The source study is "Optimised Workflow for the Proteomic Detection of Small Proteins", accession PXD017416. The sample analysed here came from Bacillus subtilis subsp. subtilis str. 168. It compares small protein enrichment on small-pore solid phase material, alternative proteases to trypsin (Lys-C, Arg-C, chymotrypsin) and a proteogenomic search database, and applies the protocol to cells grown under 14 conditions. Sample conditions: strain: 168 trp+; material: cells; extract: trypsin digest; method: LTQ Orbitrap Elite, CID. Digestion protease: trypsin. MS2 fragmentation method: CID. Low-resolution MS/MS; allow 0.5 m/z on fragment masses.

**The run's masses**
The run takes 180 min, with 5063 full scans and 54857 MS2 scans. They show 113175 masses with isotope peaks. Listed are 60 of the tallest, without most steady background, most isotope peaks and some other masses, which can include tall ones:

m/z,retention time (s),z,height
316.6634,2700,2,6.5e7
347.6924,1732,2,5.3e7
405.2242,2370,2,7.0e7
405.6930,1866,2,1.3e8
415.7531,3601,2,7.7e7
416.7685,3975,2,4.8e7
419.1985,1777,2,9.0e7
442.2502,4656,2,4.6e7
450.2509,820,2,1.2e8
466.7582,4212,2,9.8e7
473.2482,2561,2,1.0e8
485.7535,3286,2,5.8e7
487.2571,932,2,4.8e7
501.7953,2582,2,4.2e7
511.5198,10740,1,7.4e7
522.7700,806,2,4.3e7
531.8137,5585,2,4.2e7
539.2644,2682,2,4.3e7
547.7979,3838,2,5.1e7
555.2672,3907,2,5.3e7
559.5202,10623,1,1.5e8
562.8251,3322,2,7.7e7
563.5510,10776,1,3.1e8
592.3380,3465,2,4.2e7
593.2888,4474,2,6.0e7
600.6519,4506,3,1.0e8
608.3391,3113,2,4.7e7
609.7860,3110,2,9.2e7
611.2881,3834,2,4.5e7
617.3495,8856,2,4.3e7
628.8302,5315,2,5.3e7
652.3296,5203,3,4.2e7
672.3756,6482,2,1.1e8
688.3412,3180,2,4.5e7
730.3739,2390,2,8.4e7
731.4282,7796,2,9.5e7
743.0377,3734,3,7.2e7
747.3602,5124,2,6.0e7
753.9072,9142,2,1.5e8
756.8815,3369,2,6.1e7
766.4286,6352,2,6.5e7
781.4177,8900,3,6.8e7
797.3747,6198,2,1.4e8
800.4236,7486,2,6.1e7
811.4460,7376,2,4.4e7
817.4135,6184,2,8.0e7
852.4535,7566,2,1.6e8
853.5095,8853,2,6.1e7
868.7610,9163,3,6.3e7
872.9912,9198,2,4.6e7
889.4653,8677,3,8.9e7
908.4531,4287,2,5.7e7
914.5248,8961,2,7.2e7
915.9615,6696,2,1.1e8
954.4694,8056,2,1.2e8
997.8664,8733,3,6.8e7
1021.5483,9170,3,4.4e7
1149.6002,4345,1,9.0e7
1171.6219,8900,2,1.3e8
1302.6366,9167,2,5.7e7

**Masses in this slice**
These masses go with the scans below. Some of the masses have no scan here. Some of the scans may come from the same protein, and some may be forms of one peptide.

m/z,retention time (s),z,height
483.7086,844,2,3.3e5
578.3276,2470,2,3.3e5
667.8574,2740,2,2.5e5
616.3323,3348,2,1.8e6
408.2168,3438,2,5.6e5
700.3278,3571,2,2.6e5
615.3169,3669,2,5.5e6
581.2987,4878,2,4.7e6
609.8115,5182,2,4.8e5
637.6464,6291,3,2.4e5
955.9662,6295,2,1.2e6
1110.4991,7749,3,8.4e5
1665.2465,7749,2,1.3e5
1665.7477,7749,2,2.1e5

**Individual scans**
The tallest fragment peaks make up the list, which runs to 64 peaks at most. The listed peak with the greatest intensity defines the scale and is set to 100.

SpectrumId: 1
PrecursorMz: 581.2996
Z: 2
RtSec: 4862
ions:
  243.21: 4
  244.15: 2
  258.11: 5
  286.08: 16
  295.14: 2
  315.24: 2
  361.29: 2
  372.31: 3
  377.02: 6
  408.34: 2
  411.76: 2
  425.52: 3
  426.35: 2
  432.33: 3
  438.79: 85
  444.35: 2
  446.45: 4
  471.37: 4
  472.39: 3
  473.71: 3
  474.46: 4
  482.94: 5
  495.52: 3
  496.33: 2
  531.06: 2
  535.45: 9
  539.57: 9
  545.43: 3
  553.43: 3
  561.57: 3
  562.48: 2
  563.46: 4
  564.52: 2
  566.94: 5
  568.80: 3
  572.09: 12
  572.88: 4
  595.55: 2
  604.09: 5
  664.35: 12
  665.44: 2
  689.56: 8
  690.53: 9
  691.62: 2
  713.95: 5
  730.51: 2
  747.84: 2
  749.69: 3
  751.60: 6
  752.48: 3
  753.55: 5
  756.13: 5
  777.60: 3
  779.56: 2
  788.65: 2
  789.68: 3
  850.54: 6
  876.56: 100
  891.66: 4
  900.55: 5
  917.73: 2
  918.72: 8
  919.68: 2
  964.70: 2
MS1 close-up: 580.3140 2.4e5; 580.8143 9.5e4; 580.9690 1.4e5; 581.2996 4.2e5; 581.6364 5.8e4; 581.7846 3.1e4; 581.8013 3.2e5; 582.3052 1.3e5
Top candidate: DGIPAYLAADR
Assignment confidence: 50%
Protein: Leucine dehydrogenase (yqiT, P54531), if the peptide is right
Explained peaks: 258.11 a3 | 286.08 b3 | 432.33 y4 | 438.79 y8++ | 545.43 y5 | 572.09 precursor-H2O++ | 690.53 y6-H2O | 691.62 y6-H2O M+1 | 730.51 b7 | 876.56 y8

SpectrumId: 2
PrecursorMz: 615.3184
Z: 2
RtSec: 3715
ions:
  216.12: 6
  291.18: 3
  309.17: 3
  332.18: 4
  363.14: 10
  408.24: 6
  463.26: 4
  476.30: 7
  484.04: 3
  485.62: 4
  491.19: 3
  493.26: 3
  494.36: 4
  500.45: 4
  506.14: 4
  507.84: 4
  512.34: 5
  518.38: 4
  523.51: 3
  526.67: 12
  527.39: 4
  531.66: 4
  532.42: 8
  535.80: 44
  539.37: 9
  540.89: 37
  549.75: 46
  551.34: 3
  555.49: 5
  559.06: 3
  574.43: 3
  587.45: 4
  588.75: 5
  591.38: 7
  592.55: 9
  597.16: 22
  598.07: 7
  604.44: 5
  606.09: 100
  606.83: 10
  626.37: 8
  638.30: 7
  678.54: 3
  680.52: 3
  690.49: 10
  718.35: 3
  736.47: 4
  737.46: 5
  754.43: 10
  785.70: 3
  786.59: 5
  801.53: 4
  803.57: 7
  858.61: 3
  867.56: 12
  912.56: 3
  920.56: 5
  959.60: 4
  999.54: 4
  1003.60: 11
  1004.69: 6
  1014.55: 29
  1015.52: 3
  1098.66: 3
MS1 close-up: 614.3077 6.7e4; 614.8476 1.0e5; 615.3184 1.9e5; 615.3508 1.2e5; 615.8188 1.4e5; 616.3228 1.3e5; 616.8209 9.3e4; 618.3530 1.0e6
Top candidate: SQFLQNGHSVL
Assignment confidence: 99%
Protein: Leucine dehydrogenase (yqiT, P54531)
Explained peaks: 216.12 b2 | 363.14 b3 | 476.30 b4 | 494.36 y5-H2O | 507.84 y9++ | 512.34 y5 | 540.89 b10-H2O++ | 549.75 b10++ | 604.44 b5 | 606.09 precursor-H2O++ | 626.37 y6 | 718.35 b6 | 736.47 y7-H2O | 737.46 y7-NH3 | 754.43 y7 | 867.56 y8 | 912.56 b8 | 999.54 b9 | 1014.55 y9 | 1015.52 y9 M+1 | 1098.66 b10

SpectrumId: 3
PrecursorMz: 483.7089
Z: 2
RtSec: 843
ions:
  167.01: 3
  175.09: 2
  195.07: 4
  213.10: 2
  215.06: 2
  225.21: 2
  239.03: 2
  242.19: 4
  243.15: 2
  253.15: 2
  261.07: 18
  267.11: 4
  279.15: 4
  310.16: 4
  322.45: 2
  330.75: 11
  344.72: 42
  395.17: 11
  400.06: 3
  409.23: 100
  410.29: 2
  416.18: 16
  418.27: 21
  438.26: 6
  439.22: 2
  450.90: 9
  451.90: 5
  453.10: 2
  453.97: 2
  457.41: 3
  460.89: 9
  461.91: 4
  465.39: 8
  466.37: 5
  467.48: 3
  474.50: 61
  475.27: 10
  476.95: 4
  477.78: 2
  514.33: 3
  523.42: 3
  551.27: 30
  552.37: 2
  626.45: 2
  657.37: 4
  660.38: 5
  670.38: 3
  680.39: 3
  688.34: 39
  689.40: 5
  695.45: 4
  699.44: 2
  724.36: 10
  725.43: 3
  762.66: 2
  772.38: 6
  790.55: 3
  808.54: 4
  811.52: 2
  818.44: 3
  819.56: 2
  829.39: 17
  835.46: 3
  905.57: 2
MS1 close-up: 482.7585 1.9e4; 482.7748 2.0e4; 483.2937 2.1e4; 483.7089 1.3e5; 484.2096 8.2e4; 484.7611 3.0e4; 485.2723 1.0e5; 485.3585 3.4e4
Top candidate: HGDQIHEM
Assignment confidence: 99%
Protein: Leucine dehydrogenase (yqiT, P54531)
Explained peaks: 195.07 b2 | 261.07 y2-H2O | 279.15 y2 | 310.16 b3 | 344.72 b6++ | 409.23 b7++ | 416.18 y3 | 438.26 b4 | 474.50 precursor-H2O++ | 551.27 b5 | 552.37 b5 M+1 | 657.37 y5 | 660.38 a6 | 670.38 b6-H2O | 688.34 b6 | 689.40 b6 M+1 | 772.38 y6 | 829.39 y7

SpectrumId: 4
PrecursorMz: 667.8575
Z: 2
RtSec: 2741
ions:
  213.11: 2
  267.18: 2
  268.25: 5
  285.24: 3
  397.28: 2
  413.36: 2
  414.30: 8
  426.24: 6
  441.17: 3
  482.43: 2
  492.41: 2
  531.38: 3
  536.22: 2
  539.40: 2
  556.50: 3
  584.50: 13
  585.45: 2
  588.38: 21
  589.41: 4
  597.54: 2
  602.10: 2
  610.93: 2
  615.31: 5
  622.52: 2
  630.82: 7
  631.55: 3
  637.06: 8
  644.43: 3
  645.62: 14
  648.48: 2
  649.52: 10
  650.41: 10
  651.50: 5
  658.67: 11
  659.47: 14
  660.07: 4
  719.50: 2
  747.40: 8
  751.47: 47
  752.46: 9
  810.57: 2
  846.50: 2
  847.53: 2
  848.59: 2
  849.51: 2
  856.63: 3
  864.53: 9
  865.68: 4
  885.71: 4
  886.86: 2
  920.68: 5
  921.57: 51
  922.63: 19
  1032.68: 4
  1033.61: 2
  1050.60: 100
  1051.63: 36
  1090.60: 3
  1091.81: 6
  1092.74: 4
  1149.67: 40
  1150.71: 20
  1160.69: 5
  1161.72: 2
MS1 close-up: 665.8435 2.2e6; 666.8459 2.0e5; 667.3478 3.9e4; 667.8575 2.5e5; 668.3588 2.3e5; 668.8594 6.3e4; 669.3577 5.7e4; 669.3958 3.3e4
Top candidate: (+57.02)-KVEGIYGNIER
Assignment confidence: 80%
Runners-up: K(+57.02)VEGIYGNIER (10%)
The site of the modification is ambiguous.
Protein: Leucine dehydrogenase (yqiT, P54531)
Explained peaks (best match): 268.25 b2-NH3 | 285.24 b2 | 397.28 b3-NH3 | 414.30 b3 | 531.38 y4 | 556.50 a5 | 584.50 b5 | 585.45 b5 M+1 | 588.38 y5 | 589.41 y5 M+1 | 658.67 precursor-H2O++ | 719.50 a6 | 747.40 b6 | 751.47 y6 | 752.46 y6 M+1 | 846.50 y7-H2O | 864.53 y7 | 865.68 y7 M+1 | 921.57 y8 | 922.63 y8 M+1 | 1032.68 y9-H2O | 1050.60 y9 | 1051.63 y9 M+1 | 1149.67 y10 | 1150.71 y10 M+1 | 1160.69 b10 | 1161.72 b10 M+1

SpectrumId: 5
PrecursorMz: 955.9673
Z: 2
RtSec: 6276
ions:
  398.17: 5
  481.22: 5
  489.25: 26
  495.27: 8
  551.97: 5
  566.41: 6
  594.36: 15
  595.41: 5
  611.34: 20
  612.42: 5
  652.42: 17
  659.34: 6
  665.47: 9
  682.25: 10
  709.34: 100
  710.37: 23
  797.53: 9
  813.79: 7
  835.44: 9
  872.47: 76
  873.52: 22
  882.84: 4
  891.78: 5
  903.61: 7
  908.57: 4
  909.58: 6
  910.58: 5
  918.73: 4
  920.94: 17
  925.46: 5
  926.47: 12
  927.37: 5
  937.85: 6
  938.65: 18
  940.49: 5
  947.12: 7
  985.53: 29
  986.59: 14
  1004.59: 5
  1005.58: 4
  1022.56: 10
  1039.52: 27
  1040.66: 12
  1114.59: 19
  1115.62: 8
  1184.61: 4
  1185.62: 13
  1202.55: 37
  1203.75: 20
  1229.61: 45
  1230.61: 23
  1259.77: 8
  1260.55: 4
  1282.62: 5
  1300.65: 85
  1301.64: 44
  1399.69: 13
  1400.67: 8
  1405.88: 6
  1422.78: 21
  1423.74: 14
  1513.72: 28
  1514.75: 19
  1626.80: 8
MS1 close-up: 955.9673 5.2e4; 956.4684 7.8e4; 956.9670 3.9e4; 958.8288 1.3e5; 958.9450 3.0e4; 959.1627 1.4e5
Top candidate: AGGVINVADELYGYNAER
Assignment confidence: 99%
Protein: Leucine dehydrogenase (yqiT, P54531)
Explained peaks: 398.17 b5 | 489.25 y4 | 495.27 b6-NH3 | 594.36 b7-NH3 | 595.41 b7-NH3 M+1 | 611.34 b7 | 612.42 b7 M+1 | 652.42 y5 | 665.47 b8-NH3 | 709.34 y6 | 710.37 y6 M+1 | 797.53 b9 | 872.47 y7 | 873.52 y7 M+1 | 908.57 b10-H2O | 909.58 b10-NH3 | 926.47 b10 | 927.37 b10 M+1 | 947.12 precursor-H2O++ | 985.53 y8 | 986.59 y8 M+1 | 1022.56 b11-NH3 | 1039.52 b11 | 1040.66 b11 M+1 | 1114.59 y9 | 1115.62 y9 M+1 | 1184.61 b12-H2O | 1185.62 b12-NH3 | 1202.55 b12 | 1203.75 b12 M+1 | 1229.61 y10 | 1230.61 y10 M+1 | 1259.77 b13 | 1282.62 y11-H2O | 1300.65 y11 | 1301.64 y11 M+1 | 1399.69 y12 | 1400.67 y12 M+1 | 1422.78 b14 | 1423.74 b14 M+1 | 1513.72 y13 | 1514.75 y13 M+1 | 1626.80 y14

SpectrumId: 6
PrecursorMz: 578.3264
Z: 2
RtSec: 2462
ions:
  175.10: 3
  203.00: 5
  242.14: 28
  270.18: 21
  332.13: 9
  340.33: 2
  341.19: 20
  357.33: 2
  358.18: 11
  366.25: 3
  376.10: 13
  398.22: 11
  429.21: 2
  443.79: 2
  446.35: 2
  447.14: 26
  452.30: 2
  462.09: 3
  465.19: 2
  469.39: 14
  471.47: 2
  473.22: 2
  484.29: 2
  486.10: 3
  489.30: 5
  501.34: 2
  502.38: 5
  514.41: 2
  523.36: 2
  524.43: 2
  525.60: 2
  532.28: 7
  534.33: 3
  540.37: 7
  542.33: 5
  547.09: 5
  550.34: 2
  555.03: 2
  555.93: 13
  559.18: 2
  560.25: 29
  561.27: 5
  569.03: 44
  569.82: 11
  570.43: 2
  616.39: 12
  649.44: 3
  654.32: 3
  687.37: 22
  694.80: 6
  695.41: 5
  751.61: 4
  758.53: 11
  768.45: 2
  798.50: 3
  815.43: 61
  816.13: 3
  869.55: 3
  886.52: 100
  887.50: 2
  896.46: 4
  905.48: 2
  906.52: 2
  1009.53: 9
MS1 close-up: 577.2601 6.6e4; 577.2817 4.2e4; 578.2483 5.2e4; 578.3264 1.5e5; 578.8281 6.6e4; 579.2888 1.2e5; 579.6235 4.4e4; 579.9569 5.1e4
Top candidate: (+57.02)-VIAGAANNQLK
Assignment confidence: 70%
Protein: Leucine dehydrogenase (yqiT, P54531), if the peptide is right
Explained peaks: 242.14 a2 or y2-H2O | 270.18 b2 | 341.19 b3 | 398.22 b4 | 469.39 b5 | 484.29 y4-H2O | 502.38 y4 | 540.37 b6 | 569.03 precursor-H2O++ | 616.39 y5 | 654.32 b7 | 687.37 y6 | 758.53 y7 | 768.45 b8 | 798.50 y8-NH3 | 815.43 y8 | 886.52 y9 | 887.50 y9 M+1 | 896.46 b9 | 1009.53 b10

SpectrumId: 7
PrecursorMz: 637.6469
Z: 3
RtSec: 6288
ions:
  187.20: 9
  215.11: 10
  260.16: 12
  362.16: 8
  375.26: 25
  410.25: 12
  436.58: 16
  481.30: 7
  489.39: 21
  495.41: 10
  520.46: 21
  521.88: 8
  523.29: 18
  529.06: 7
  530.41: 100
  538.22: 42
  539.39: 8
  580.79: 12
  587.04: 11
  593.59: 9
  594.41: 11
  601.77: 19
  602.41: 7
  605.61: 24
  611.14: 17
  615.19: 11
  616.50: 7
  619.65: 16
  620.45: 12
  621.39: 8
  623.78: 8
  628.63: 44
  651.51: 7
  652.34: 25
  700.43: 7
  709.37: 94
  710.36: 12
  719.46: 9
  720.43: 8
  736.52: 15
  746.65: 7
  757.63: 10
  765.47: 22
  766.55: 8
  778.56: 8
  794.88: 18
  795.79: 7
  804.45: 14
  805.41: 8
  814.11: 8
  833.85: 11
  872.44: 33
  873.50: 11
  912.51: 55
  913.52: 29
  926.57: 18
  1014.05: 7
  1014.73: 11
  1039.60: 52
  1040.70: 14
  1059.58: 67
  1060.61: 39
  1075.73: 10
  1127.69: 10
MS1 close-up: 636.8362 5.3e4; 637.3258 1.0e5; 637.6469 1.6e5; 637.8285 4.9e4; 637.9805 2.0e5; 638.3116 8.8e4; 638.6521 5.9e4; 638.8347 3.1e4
The same neutral mass as scan 5, at another charge and at about the same time. Recurring here: that scan's b10, b11, y4, y5, y6 and y7.
Top candidate: AGGVINVADELYGYNAER
Assignment confidence: 99%
Protein: Leucine dehydrogenase (yqiT, P54531)
Explained peaks: 375.26 y3 | 489.39 y4 | 520.46 b11++ | 594.41 b7-NH3 | 601.77 b12++ | 615.19 y10++ | 652.34 y5 | 700.43 y12++ | 709.37 y6 | 710.36 y6 M+1 | 757.63 y13++ | 804.45 b16++ | 814.11 y14++ | 872.44 y7 | 873.50 y7 M+1 | 926.57 b10 | 1039.60 b11 | 1040.70 b11 M+1

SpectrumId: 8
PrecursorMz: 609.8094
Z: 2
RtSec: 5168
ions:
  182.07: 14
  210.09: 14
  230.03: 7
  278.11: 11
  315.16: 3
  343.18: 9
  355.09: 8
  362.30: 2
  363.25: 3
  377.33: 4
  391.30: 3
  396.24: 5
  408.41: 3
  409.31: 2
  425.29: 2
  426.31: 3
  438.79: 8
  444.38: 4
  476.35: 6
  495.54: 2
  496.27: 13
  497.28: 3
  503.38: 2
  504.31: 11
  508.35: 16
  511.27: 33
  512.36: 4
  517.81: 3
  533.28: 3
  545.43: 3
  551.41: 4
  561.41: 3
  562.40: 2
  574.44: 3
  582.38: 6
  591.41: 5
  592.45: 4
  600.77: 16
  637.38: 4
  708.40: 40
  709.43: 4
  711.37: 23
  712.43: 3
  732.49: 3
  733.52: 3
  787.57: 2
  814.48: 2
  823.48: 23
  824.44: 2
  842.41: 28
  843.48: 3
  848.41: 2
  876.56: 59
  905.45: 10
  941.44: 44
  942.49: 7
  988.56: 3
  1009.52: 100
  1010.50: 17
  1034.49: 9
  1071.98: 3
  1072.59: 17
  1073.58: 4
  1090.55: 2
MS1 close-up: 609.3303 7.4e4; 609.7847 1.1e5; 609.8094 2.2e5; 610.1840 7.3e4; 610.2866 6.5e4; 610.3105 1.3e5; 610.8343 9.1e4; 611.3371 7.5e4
Top candidate: unassigned

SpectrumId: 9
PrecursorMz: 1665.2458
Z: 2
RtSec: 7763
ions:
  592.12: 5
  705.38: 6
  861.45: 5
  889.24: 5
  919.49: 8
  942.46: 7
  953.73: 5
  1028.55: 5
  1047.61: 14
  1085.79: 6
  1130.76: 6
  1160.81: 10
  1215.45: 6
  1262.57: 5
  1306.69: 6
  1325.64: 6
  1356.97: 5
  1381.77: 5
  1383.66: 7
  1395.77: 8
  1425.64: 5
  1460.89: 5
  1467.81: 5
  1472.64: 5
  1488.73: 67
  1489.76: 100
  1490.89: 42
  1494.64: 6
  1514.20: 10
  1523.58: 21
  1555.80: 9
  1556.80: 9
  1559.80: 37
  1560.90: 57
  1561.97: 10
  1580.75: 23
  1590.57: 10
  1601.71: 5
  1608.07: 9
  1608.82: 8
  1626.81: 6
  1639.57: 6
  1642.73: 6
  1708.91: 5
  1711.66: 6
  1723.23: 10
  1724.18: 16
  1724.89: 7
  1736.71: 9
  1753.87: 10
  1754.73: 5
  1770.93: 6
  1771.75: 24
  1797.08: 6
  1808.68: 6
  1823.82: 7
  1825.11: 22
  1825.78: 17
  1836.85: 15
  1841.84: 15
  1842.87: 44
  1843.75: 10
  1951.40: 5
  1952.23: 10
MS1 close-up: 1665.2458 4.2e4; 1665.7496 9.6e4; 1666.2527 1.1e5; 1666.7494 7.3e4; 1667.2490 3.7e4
Top candidate: AVDPDDIYSQDC(+57.02)DIYAPC(+57.02)ALGATINDDTIK
Assignment confidence: 90%
Protein: Leucine dehydrogenase (yqiT, P54531)
Explained peaks: 705.38 y6 | 861.45 a8 | 919.49 y8 | 1047.61 y10 | 1160.81 y11 | 1488.73 y14 | 1494.64 b13 | 1559.80 y15 | 1590.57 b14-NH3 | 1753.87 b15-NH3 | 1754.73 b15-NH3 M+1 | 1770.93 b15 | 1823.82 b16-H2O | 1841.84 b16

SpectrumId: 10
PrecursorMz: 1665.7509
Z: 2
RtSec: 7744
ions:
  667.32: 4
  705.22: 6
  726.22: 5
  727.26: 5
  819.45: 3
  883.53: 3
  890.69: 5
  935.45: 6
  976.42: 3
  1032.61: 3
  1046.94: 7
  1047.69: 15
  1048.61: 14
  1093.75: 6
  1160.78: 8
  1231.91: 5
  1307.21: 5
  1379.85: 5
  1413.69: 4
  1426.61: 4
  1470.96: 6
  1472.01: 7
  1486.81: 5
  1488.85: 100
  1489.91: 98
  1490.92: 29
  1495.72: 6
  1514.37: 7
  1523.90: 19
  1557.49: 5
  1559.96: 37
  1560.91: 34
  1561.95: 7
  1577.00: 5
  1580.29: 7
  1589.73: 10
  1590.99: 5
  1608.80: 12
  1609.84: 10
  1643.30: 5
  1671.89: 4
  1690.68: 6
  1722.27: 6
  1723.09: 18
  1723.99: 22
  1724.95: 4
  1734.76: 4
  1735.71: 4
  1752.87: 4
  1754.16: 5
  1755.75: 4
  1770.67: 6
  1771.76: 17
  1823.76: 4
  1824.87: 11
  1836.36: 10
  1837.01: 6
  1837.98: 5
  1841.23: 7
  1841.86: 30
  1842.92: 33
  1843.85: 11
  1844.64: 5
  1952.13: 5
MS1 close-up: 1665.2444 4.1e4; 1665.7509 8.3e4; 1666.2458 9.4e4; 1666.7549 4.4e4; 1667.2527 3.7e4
Top candidate: AVDPDDIYSQDC(+57.02)DIYAPC(+57.02)ALGATINDDTIK picked at isotope +1
Assignment confidence: 90%
Protein: Leucine dehydrogenase (yqiT, P54531)
Explained peaks: 1047.69 y10 | 1160.78 y11 | 1231.91 y12 | 1470.96 y14-H2O | 1488.85 y14 | 1489.91 y14 M+1 | 1559.96 y15 | 1560.91 y15 M+1 | 1580.29 y28++ | 1589.73 b14-H2O | 1723.09 y16 | 1723.99 y16 M+1 | 1752.87 b15-H2O | 1824.87 b16-NH3 | 1841.86 b16 | 1842.92 b16 M+1

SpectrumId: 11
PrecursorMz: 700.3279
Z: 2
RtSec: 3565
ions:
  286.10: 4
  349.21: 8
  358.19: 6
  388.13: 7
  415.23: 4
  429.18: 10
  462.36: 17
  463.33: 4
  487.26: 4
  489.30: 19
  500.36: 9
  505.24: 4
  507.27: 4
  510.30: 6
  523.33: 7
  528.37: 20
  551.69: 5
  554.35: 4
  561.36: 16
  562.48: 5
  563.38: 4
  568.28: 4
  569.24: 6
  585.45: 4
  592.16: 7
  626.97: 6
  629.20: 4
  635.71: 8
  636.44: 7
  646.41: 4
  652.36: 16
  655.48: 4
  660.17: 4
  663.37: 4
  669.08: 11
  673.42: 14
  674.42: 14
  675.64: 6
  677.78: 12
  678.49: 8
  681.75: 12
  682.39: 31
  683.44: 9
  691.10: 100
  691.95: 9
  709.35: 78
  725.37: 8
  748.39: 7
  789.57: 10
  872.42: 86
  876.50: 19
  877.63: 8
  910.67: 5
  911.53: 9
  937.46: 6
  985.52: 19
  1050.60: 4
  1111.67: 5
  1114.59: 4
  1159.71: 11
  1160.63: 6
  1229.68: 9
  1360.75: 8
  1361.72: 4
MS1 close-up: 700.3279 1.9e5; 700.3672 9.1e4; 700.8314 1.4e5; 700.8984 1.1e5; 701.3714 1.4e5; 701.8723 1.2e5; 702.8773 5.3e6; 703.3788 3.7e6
Compared with scan 7, the neutral mass is about 511.28 Da lighter. The peaks in common include scan 7's y4, y5, y6 and y7. Moved by the same mass: that scan's b10 to 415.23 (b4 here), b11 to 528.37 (b5 here).
Top candidate: VADELYGYNAER
Assignment confidence: 99%
Protein: Leucine dehydrogenase (yqiT, P54531)
Explained peaks: 358.19 y3-NH3 | 415.23 b4 | 489.30 y4 | 500.36 a5 | 510.30 b5-H2O | 528.37 b5 | 652.36 y5 | 663.37 a6 | 673.42 b6-H2O | 691.10 precursor-H2O++ | 709.35 y6 | 748.39 b7 | 872.42 y7 | 911.53 b8 | 985.52 y8 | 1114.59 y9 | 1229.68 y10

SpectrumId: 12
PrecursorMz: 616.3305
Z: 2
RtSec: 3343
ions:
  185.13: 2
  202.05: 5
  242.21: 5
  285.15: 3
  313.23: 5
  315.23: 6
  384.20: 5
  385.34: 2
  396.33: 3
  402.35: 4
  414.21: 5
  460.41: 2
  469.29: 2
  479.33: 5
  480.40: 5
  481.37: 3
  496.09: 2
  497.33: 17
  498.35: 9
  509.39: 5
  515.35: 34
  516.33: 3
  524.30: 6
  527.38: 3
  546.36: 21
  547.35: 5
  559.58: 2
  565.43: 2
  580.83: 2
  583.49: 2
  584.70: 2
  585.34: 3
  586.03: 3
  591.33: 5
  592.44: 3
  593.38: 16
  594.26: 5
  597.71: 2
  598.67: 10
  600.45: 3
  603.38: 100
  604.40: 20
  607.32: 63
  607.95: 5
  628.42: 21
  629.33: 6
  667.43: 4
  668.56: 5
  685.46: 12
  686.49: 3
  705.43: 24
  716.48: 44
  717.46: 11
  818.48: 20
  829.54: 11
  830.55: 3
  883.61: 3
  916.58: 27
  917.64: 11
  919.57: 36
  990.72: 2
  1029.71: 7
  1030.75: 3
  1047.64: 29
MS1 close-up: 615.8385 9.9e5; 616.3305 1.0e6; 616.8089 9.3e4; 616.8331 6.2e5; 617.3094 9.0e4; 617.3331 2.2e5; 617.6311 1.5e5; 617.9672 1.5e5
Compared with scan 9, the neutral mass is about 2097.83 Da lighter. Shared peaks include scan 9's y6, y8 and y10.
Top candidate: ALGATINDDTIK
Assignment confidence: 99%
Protein: Leucine dehydrogenase (yqiT, P54531)
Explained peaks: 185.13 b2 | 242.21 b3 | 313.23 b4 | 396.33 b5-H2O | 460.41 y8++ | 509.39 b6-H2O | 515.35 y10-H2O++ | 524.30 y10++ | 527.38 b6 | 591.33 y5 | 607.32 precursor-H2O++ | 705.43 y6 | 818.48 y7 | 919.57 y8 | 990.72 y9 | 1047.64 y10

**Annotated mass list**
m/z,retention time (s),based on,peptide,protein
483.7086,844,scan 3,HGDQIHEM,yqiT
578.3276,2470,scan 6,(+57.02)-VIAGAANNQLK (uncertain),"yqiT, if the peptide is right"
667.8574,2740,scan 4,(+57.02)-KVEGIYGNIER (site uncertain),yqiT
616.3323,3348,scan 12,ALGATINDDTIK,yqiT
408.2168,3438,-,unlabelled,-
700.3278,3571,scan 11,VADELYGYNAER,yqiT
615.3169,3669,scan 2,SQFLQNGHSVL,yqiT
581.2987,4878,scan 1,DGIPAYLAADR (uncertain),"yqiT, if the peptide is right"
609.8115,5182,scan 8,unlabelled,-
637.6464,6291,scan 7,AGGVINVADELYGYNAER,yqiT
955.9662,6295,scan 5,AGGVINVADELYGYNAER,yqiT
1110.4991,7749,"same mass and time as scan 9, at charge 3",AVDPDDIYSQDC(+57.02)DIYAPC(+57.02)ALGATINDDTIK,yqiT
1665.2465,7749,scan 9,AVDPDDIYSQDC(+57.02)DIYAPC(+57.02)ALGATINDDTIK,yqiT
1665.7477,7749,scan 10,AVDPDDIYSQDC(+57.02)DIYAPC(+57.02)ALGATINDDTIK picked at isotope +1,yqiT

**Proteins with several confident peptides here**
- Scans 2, 3, 4, 5, 7, 9, 10, 11 and 12: 7 peptides of Leucine dehydrogenase (yqiT, P54531). These scans cover residues 220-249, 269-276, 288-305, 309-319 and 351-361 of its 364 residues. Scans 1 and 6 may belong here too.